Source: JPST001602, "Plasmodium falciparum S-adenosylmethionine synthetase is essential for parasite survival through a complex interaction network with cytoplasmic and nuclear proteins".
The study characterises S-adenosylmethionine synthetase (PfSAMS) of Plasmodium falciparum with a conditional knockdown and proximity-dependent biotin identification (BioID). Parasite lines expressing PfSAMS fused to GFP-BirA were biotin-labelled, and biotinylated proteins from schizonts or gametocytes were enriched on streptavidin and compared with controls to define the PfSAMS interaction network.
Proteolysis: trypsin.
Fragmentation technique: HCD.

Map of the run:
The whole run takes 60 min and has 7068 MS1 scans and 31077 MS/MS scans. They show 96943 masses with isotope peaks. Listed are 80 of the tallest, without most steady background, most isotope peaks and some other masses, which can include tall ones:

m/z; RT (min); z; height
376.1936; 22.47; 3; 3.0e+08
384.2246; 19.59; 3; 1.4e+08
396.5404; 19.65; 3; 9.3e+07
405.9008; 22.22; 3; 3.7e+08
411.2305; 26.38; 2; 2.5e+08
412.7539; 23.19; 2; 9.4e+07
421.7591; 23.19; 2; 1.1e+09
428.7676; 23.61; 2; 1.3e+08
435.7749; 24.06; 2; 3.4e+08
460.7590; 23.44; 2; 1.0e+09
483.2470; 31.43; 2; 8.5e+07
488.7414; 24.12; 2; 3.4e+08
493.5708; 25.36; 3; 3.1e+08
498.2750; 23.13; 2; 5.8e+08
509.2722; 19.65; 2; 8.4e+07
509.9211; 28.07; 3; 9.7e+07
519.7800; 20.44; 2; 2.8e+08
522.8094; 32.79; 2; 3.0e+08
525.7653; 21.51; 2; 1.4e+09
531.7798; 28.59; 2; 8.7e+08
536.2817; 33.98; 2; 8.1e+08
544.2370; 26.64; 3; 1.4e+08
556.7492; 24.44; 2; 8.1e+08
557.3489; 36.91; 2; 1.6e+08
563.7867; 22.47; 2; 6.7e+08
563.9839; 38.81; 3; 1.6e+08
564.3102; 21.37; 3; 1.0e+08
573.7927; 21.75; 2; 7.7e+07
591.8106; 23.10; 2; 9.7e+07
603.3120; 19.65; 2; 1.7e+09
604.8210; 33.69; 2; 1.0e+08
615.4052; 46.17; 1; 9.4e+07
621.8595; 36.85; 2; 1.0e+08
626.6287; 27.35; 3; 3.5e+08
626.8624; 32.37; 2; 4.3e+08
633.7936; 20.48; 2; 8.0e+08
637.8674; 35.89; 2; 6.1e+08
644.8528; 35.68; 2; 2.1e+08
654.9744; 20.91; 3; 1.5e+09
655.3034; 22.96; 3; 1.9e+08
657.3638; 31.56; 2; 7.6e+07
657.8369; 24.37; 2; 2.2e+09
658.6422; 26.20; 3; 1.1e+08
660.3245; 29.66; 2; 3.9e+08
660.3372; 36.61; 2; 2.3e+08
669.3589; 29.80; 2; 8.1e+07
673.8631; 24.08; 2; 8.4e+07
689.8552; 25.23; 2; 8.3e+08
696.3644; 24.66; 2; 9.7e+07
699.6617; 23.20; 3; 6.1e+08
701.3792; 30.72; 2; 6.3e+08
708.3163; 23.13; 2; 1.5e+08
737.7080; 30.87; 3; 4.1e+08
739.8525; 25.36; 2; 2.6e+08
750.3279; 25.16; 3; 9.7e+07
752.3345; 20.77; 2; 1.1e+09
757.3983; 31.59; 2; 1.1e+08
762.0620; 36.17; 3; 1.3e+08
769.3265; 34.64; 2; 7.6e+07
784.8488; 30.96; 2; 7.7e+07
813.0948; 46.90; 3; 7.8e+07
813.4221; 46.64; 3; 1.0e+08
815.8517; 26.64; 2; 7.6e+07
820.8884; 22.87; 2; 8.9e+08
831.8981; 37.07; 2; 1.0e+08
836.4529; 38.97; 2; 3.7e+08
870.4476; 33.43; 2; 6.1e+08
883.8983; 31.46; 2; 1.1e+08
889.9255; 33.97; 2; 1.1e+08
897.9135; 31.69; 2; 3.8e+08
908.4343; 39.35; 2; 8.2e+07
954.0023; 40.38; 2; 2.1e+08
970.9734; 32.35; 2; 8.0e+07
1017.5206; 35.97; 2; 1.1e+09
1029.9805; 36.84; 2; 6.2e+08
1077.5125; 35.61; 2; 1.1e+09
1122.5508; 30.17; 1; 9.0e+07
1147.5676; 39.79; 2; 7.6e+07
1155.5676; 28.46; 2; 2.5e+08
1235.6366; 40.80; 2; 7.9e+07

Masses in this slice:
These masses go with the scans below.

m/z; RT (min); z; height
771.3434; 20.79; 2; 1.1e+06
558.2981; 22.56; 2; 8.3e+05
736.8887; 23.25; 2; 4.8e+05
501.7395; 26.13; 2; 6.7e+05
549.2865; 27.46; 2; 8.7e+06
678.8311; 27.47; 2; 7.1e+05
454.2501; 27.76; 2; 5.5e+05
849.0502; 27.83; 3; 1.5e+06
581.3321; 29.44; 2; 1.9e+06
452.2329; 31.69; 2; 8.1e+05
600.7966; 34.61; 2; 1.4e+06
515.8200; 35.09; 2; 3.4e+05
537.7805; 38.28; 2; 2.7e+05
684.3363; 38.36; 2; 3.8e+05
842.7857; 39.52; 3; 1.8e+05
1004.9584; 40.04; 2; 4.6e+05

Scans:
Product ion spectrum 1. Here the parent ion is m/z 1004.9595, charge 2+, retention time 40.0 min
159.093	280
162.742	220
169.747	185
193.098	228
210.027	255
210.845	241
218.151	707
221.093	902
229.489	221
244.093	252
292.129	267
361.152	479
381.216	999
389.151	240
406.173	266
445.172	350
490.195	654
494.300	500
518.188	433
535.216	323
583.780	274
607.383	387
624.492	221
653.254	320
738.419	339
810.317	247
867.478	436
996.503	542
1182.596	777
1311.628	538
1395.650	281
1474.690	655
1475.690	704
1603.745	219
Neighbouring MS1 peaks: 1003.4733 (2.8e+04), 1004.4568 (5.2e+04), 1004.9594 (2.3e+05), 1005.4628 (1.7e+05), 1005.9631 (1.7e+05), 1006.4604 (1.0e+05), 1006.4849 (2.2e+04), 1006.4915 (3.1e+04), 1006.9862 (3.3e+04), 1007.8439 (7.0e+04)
Possible identities:
#1 YGANEYEWEEMLLYAK	high
Fragment assignments:
* 159.093 = immonium W
* 193.098 = a2
* 218.151 = y2
* 221.093 = b2
* 244.093 = int. NE
* 292.129 = b3
* 381.216 = y3
* 389.151 = b4-NH3
* 406.173 = b4
* 445.172 = int. EWE
* 494.300 = y4
* 518.188 = b5-NH3
* 535.216 = b5
* 607.383 = y5
* 738.419 = y6
* 867.478 = y7
* 996.503 = y8
* 1182.596 = y9
* 1311.628 = y10
* 1474.690 = y11
* 1475.690 = y11 13C
* 1603.745 = y12

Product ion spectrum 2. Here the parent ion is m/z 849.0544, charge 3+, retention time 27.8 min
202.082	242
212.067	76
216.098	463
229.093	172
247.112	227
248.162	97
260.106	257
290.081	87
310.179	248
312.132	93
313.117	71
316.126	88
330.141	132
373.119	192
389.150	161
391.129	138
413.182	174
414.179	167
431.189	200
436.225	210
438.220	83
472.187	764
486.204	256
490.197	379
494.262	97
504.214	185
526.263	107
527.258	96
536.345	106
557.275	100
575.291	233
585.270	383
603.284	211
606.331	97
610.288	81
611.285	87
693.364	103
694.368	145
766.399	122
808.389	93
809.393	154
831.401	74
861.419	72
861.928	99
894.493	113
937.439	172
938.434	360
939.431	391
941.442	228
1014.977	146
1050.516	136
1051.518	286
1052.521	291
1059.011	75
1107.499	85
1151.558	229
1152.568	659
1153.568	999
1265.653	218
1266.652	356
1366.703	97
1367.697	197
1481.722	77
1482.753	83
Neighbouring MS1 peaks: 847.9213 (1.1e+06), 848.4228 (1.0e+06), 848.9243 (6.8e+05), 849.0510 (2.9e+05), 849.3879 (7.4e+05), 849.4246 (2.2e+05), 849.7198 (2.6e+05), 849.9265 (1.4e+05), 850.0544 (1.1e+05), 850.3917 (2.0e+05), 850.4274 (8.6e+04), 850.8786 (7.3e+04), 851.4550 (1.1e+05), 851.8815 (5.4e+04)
Possible identities:
#1 NSNNSFC[Carbamidomethyl]NNEENNLKDDLLYK	fairly high
Fragment assignments:
* 202.082 = b2
* 310.179 = y2
* 316.126 = b3
* 536.345 = y4
* 766.399 = y6
* 861.419 = y14^2
* 861.928 = y14^2 13C
* 894.493 = y7
* 941.442 = y15^2
* 1014.977 = y16^2
Further peaks fit a co-eluting peptide: TNNTLTIEDSGIGMTK [z=2] - b2 216.098, y2 248.162, b3 330.141, b4 431.189, y4 436.225, y6 606.331, y7 693.364, y8 808.389, y10 1050.516, y11 1151.558

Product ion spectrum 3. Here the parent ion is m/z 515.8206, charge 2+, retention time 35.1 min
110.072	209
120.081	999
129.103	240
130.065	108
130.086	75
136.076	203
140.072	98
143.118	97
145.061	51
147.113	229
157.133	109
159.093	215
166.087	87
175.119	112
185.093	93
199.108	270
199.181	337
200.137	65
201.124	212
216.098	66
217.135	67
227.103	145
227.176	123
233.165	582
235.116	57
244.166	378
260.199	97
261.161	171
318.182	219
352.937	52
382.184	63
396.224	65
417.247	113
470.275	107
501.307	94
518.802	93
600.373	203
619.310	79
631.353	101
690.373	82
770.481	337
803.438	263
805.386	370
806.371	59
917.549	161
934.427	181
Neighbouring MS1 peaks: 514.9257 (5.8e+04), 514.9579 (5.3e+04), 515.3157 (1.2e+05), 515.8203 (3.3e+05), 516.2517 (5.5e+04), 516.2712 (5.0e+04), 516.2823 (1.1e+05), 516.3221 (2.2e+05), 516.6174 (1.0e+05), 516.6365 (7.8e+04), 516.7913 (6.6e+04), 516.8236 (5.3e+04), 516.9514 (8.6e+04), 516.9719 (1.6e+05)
Possible identities:
#1 LFGIVGSIPK	high
Fragment assignments:
* 120.081 = immonium F
* 129.103 = y1-H2O
* 130.086 = y1-NH3
* 145.061 = int. GS
* 147.113 = y1
* 201.124 = int. SI
* 233.165 = a2
* 244.166 = y2
* 261.161 = b2
* 318.182 = b3
* 501.307 = y5
* 600.373 = y6
* 770.481 = y8
* 917.549 = y9

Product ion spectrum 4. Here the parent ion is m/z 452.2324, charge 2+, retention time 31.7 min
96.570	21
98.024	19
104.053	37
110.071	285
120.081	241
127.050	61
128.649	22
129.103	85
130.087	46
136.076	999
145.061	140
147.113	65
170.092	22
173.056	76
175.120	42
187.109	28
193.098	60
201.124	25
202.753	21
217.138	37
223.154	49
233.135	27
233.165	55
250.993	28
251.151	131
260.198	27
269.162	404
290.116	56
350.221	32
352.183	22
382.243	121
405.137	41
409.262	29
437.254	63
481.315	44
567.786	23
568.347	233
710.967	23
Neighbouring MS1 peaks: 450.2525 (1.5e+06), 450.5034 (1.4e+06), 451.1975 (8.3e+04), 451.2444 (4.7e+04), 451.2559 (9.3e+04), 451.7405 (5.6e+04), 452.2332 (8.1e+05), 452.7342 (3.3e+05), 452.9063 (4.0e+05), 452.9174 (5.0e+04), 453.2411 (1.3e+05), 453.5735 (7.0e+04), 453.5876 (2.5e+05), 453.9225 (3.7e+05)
Possible identities:
#1 DGYSVIHL	high
Fragment assignments:
* 110.071 = immonium H
* 136.076 = immonium Y
* 145.061 = a2
* 173.056 = b2
* 187.109 = int. SV
* 251.151 = y2-H2O
* 269.162 = y2
* 350.221 = int. VIH
* 382.243 = y3
* 405.137 = b4-H2O
* 437.254 = int. SVIH
* 481.315 = y4
* 568.347 = y5

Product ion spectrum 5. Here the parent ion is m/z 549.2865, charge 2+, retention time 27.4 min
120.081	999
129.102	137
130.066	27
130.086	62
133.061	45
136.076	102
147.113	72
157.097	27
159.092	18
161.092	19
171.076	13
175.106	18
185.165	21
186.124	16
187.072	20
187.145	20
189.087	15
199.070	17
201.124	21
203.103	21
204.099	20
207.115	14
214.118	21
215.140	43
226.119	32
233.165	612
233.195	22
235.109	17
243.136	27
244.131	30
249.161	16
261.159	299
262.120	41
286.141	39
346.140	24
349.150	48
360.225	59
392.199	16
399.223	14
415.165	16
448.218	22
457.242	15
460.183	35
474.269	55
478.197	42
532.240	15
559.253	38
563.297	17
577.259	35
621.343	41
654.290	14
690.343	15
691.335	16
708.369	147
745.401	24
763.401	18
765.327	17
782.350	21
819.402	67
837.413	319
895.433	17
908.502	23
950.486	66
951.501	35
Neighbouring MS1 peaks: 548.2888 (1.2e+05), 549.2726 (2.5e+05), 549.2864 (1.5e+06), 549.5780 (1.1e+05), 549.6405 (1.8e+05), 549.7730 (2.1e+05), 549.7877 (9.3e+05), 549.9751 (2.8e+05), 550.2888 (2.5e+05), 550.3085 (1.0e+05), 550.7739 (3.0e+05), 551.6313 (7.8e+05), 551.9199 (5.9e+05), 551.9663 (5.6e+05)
Possible identities:
#1 FLESFNVNK	high
Fragment assignments:
* 120.081 = immonium F
* 129.102 = y1-H2O
* 130.086 = y1-NH3
* 147.113 = y1
* 186.124 = int. NV-CO
* 207.115 = int. SF-CO
* 214.118 = int. NV
* 215.140 = int. LE-CO
* 233.165 = a2
* 235.109 = int. SF
* 243.136 = int. LE
* 244.131 = y2-NH3
* 261.159 = b2
* 262.120 = int. FN
* 349.150 = int. SFN
* 360.225 = y3
* 448.218 = int. SFNV
* 457.242 = y4-NH3
* 474.269 = y4
* 478.197 = int. ESFN
* 621.343 = y5
* 691.335 = y6-NH3
* 708.369 = y6
* 819.402 = b7-H2O
* 837.413 = b7
* 950.486 = y8

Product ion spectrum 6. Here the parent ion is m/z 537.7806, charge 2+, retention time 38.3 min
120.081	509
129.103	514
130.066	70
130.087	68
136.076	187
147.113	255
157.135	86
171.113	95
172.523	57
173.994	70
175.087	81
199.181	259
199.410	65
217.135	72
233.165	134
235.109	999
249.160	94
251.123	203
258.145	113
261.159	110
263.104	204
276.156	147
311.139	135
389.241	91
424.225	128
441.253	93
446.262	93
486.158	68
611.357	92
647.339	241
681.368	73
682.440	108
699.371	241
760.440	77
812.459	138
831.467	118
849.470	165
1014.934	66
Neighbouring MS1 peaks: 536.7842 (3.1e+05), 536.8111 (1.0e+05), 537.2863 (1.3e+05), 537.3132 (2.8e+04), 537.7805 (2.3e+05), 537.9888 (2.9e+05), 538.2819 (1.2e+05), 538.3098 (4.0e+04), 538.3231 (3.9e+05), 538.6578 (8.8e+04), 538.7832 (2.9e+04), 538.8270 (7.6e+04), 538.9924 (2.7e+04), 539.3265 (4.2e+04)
Possible identities:
#1 DFLYFIEK	high
Fragment assignments:
* 120.081 = immonium F
* 129.103 = y1-H2O
* 130.087 = y1-NH3
* 136.076 = immonium Y
* 147.113 = y1
* 233.165 = int. FL-CO
* 235.109 = a2
* 258.145 = y2-H2O
* 261.159 = int. FL
* 263.104 = b2
* 276.156 = y2
* 311.139 = int. YF
* 389.241 = y3
* 424.225 = int. FLY
* 681.368 = y5-H2O
* 699.371 = y5
* 812.459 = y6

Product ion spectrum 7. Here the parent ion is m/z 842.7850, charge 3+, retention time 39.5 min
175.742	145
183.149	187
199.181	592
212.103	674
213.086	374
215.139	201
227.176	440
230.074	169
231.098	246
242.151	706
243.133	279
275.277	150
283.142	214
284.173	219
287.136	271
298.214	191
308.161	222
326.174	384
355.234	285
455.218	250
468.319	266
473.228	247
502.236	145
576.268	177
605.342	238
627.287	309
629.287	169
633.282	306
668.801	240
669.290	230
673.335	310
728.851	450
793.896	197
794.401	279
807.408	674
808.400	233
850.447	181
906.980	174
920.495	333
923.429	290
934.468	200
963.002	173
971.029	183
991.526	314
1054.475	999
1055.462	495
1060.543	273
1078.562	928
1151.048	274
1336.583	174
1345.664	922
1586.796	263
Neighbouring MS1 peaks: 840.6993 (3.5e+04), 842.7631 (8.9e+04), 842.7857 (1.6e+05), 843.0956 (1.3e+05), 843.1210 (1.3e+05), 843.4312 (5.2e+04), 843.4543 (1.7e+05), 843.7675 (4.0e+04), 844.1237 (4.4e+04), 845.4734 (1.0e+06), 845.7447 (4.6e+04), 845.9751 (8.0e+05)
Possible identities:
#1 ETIEIQIILQPLSDKDNISNDK	fairly high
Fragment assignments:
* 213.086 = b2-H2O
* 231.098 = b2
* 326.174 = b3-H2O
* 355.234 = int. IQI
* 455.218 = b4-H2O
* 468.319 = int. IQII
* 473.228 = b4
* 673.335 = y12^2
* 728.851 = y13-NH3^2
* 793.896 = y14^2
* 794.401 = y14^2 13C
* 850.447 = y15^2
* 906.980 = y16^2
* 971.029 = y17^2
* 1345.664 = y12
* 1586.796 = y14

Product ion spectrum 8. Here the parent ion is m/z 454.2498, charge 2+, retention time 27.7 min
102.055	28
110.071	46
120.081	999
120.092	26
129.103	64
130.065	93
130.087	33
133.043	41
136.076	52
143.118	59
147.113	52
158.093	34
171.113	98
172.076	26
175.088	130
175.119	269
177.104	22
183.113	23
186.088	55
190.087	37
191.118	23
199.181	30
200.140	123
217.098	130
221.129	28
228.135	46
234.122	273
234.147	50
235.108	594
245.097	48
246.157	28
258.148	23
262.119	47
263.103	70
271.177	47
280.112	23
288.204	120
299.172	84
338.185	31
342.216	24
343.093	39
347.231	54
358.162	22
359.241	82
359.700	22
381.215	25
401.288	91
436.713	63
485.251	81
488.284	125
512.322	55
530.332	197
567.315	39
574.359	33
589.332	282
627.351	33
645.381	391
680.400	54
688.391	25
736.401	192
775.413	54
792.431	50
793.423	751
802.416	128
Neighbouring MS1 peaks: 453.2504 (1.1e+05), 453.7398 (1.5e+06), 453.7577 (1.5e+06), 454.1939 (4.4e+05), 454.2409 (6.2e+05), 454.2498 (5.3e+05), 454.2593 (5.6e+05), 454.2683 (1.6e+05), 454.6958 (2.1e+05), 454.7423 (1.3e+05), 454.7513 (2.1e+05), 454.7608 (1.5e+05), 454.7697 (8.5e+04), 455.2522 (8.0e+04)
Possible identities:
#1 DFANIISK	high
Fragment assignments:
* 120.081 = immonium F
* 129.103 = y1-H2O
* 130.087 = y1-NH3
* 147.113 = y1
* 234.147 = y2
* 235.108 = a2
* 245.097 = b2-H2O
* 263.103 = b2
* 299.172 = int. ANI
* 347.231 = y3
* 574.359 = y5
Further peaks fit a co-eluting peptide: IGFTELAR [z=2] - b2 171.113, y1 175.119, y2 246.157, y3 359.241, y4 488.284, y5 589.332, y6 736.401, y7 793.423

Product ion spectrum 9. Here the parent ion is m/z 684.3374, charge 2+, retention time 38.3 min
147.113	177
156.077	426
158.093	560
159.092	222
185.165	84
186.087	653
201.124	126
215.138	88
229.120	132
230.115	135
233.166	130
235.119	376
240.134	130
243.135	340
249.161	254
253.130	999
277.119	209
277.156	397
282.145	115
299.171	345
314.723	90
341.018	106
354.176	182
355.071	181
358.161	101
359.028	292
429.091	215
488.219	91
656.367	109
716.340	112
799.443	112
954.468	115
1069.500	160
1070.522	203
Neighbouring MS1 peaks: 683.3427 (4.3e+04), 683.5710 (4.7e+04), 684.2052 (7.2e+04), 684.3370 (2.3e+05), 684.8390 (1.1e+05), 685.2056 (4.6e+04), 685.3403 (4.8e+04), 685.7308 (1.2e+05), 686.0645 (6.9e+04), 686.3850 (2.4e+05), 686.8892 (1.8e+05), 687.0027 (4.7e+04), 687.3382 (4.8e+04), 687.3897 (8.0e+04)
Possible identities:
#1 NAIDELMNLTPH	high
Fragment assignments:
* 156.077 = y1
* 158.093 = a2
* 186.087 = b2
* 201.124 = int. ID-CO
* 215.138 = int. LT
* 229.120 = int. ID
* 235.119 = y2-H2O
* 243.135 = int. EL
* 253.130 = y2
* 282.145 = b3-NH3
* 299.171 = b3
* 354.176 = y3
* 358.161 = int. IDE
* 488.219 = int. ELMN
* 954.468 = y8
* 1069.500 = y9

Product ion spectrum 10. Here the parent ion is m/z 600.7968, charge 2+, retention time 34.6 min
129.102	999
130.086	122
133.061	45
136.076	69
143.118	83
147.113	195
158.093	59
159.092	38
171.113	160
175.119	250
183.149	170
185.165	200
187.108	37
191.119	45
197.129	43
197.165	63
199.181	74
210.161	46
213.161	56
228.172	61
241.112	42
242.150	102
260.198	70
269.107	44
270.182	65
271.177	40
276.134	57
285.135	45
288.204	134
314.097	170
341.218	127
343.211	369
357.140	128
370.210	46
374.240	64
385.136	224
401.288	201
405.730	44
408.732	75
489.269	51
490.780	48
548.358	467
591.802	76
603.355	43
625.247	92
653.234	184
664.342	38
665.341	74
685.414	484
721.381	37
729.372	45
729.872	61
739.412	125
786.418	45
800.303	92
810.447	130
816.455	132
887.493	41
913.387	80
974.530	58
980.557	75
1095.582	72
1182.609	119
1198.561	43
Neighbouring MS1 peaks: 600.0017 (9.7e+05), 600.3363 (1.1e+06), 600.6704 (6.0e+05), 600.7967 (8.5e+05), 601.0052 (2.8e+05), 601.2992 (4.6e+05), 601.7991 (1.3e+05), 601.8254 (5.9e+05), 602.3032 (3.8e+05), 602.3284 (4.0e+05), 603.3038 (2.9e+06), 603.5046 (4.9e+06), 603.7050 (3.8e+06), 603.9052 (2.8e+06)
Possible identities:
#1 [Gln->pyro-Glu]-QSDAMHFLLR	high
Fragment assignments:
* 158.093 = y1-NH3
* 175.119 = y1
* 271.177 = y2-NH3
* 288.204 = y2
* 314.097 = b3
* 343.211 = y5^2
* 357.140 = a4
* 385.136 = b4
* 401.288 = y3
* 408.732 = y6^2
* 548.358 = y4
* 653.234 = b6
* 685.414 = y5
* 800.303 = b7
* 816.455 = y6
* 887.493 = y7
* 913.387 = b8

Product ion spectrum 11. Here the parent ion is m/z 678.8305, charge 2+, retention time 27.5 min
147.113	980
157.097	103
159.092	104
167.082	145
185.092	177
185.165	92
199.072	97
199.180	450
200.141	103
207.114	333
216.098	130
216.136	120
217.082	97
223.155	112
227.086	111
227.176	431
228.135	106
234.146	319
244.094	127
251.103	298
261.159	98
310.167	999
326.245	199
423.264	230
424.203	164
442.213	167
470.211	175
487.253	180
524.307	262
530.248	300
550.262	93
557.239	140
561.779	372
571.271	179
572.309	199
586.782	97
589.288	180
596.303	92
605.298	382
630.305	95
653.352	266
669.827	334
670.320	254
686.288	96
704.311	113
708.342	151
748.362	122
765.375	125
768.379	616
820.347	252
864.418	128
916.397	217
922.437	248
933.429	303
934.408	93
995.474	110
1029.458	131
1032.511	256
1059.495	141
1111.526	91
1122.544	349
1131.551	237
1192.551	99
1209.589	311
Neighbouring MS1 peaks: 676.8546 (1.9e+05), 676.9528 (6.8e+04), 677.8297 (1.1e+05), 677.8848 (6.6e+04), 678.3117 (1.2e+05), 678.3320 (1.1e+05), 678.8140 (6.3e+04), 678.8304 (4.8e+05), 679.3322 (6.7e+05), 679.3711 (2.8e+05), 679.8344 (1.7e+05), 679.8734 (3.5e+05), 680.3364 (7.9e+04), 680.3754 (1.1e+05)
Possible identities:
#1 FSK[Biotin]DETLYK	fairly high
Fragment assignments:
* 147.113 = y1
* 207.114 = a2
* 423.264 = y3
* 424.203 = int. SK[Biotin]-H2O
* 442.213 = int. SK[Biotin]
* 470.211 = int. K[Biotin]D
* 524.307 = y4
* 557.239 = int. SK[Biotin]D
* 561.779 = y7^2
* 571.271 = b3-H2O
* 589.288 = b3
* 605.298 = y8^2
* 653.352 = y5
* 669.827 = precursor-H2O^2
* 670.320 = precursor-NH3^2
* 686.288 = b4-H2O
* 704.311 = b4
* 768.379 = y6
* 916.397 = b6-H2O
* 934.408 = b6
* 1029.458 = b7-H2O
* 1122.544 = y7
* 1192.551 = b8-H2O
* 1209.589 = y8

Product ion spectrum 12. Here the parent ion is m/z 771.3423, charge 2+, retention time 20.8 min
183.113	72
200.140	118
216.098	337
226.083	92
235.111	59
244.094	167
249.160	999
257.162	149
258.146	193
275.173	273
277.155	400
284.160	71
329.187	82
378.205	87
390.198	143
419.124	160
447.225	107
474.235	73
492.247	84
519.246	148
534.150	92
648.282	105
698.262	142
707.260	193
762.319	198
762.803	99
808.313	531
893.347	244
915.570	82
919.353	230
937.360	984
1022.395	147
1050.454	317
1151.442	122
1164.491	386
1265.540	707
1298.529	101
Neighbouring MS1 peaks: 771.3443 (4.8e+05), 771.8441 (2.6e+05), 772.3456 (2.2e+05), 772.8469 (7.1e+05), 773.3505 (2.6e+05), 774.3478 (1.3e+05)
Possible identities:
#1 LYTNIEC[Carbamidomethyl]EEDQK	high
Fragment assignments:
* 216.098 = int. TN
* 244.094 = int. DQ
* 249.160 = a2
* 257.162 = y2-H2O
* 258.146 = y2-NH3
* 275.173 = y2
* 277.155 = b2
* 378.205 = b3
* 390.198 = y3
* 419.124 = int. EC[Carbamidomethyl]E
* 474.235 = b4-H2O
* 492.247 = b4
* 519.246 = y4
* 534.150 = int. C[Carbamidomethyl]EED
* 648.282 = y5
* 808.313 = y6
* 919.353 = y7-H2O
* 937.360 = y7
* 1050.454 = y8
* 1164.491 = y9
* 1265.540 = y10

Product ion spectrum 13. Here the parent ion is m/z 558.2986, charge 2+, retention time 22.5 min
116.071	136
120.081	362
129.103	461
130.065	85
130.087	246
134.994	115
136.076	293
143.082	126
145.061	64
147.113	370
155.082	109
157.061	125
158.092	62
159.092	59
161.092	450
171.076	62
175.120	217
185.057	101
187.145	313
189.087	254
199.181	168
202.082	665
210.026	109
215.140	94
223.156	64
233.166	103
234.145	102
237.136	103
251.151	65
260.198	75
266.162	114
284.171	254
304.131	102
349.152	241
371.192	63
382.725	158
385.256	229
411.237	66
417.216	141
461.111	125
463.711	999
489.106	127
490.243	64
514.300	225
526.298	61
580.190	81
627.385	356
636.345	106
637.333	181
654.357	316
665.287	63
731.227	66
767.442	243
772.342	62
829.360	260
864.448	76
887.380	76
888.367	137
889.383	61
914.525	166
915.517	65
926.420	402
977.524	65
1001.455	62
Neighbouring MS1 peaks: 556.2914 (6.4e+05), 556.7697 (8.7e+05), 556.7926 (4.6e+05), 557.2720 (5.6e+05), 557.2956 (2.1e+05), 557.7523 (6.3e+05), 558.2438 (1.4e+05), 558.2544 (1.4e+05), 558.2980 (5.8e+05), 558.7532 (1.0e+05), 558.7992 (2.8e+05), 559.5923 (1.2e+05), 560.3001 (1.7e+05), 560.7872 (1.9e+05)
Possible identities:
#1 SNFIQEIHK	high
Fragment assignments:
* 120.081 = immonium F
* 129.103 = y1-H2O
* 130.087 = y1-NH3
* 147.113 = y1
* 185.057 = b2-NH3
* 202.082 = b2
* 266.162 = y2-H2O
* 284.171 = y2
* 349.152 = b3
* 371.192 = int. IQE
* 526.298 = y4
* 636.345 = y5-H2O
* 637.333 = y5-NH3
* 654.357 = y5
* 767.442 = y6

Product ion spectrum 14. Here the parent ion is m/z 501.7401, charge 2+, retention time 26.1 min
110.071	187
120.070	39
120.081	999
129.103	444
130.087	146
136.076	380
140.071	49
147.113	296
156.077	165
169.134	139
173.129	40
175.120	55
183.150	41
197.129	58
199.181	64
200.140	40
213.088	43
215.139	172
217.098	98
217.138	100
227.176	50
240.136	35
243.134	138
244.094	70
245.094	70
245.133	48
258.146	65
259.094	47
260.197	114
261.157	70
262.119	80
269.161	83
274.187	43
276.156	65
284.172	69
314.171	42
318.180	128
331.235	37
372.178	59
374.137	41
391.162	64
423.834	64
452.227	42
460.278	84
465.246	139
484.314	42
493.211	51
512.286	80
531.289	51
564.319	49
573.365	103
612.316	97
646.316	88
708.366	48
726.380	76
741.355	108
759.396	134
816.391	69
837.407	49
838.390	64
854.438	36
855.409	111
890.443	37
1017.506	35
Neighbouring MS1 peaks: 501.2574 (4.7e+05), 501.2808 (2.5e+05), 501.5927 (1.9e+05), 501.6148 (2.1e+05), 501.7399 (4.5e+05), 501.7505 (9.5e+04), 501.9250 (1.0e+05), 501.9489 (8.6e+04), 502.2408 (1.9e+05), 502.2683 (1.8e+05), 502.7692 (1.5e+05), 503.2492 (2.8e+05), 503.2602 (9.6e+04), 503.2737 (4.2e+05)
Possible identities:
#1 FNEFFGNK	high
Fragment assignments:
* 120.081 = immonium F
* 129.103 = y1-H2O
* 130.087 = y1-NH3
* 147.113 = y1
* 245.094 = b2-NH3
* 261.157 = y2
* 262.119 = b2
* 318.180 = y3
* 374.137 = b3-NH3
* 391.162 = b3
* 465.246 = y4
* 612.316 = y5
* 741.355 = y6
* 855.409 = y7
Further peaks fit a co-eluting peptide: TKGEAGTGNIIEAIK [z=3] - y2 260.197, y3 331.235, y4 460.278, y5 573.365, b9 816.391

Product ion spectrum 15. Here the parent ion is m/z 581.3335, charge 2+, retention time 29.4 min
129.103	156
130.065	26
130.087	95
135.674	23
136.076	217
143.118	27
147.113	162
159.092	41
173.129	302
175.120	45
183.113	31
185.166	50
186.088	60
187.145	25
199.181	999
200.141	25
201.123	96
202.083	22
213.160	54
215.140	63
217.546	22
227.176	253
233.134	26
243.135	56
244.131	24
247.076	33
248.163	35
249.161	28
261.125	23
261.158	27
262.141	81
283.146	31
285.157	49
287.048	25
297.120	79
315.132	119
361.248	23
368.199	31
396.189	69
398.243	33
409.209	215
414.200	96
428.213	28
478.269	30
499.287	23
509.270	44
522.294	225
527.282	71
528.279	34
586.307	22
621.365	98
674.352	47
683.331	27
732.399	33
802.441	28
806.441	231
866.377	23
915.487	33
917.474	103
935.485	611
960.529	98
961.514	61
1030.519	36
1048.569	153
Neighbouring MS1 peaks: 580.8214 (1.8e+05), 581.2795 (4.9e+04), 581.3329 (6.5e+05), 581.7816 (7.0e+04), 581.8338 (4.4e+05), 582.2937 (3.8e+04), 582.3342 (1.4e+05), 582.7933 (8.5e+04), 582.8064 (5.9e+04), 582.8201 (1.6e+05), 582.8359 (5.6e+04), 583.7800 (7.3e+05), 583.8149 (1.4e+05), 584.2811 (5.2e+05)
Possible identities:
#1 IIEGQVLFDK	high
Fragment assignments:
* 129.103 = y1-H2O
* 130.087 = y1-NH3
* 147.113 = y1
* 185.166 = int. VL-CO
* 186.088 = int. GQ
* 199.181 = a2
* 213.160 = int. VL
* 215.140 = int. IE-CO
* 227.176 = b2
* 243.135 = int. IE
* 244.131 = y2-H2O
* 262.141 = y2
* 285.157 = int. GQV
* 297.120 = int. EGQ-H2O
* 315.132 = int. EGQ
* 398.243 = int. GQVL
* 409.209 = y3
* 414.200 = int. EGQV
* 428.213 = int. IEGQ
* 522.294 = y4
* 621.365 = y5
* 732.399 = y6-NH3
* 806.441 = y7
* 917.474 = y8-H2O
* 935.485 = y8
* 1048.569 = y9

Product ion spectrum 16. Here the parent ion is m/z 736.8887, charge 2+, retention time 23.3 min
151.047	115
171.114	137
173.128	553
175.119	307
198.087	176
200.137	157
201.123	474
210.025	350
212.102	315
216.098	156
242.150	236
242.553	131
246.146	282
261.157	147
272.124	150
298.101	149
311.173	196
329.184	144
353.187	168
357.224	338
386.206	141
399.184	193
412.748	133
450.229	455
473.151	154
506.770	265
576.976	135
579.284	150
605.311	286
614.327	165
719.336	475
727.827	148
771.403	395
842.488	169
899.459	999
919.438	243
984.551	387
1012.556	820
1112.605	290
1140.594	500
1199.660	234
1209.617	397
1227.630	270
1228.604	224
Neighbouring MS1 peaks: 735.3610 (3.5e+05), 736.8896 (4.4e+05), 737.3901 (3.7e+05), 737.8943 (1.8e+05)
Possible identities:
#1 SLRPTSEQLQSLN	high
Fragment assignments:
* 173.128 = a2
* 198.087 = int. QS-H2O
* 201.123 = b2
* 216.098 = int. QS
* 242.150 = int. QL
* 246.146 = y2
* 311.173 = int. LQS-H2O
* 329.184 = int. LQS
* 357.224 = b3
* 386.206 = b7^2
* 450.229 = b8^2
* 506.770 = b9^2
* 605.311 = b11-H2O^2
* 614.327 = b11^2
* 771.403 = b7
* 899.459 = b8
* 984.551 = a9
* 1012.556 = b9
* 1112.605 = a10
* 1140.594 = b10
* 1209.617 = b11-H2O
* 1227.630 = b11

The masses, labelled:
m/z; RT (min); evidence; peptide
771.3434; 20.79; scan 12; LYTNIEC[Carbamidomethyl]EEDQK
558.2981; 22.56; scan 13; SNFIQEIHK
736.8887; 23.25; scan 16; SLRPTSEQLQSLN
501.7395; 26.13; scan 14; FNEFFGNK
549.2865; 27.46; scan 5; FLESFNVNK
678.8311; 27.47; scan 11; FSK[Biotin]DETLYK
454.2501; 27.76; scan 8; DFANIISK
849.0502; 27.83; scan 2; NSNNSFC[Carbamidomethyl]NNEENNLKDDLLYK
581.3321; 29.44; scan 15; IIEGQVLFDK
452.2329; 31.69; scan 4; DGYSVIHL
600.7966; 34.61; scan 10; [Gln->pyro-Glu]-QSDAMHFLLR
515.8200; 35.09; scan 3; LFGIVGSIPK
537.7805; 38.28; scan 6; DFLYFIEK
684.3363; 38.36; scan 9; NAIDELMNLTPH
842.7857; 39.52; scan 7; ETIEIQIILQPLSDKDNISNDK
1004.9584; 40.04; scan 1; YGANEYEWEEMLLYAK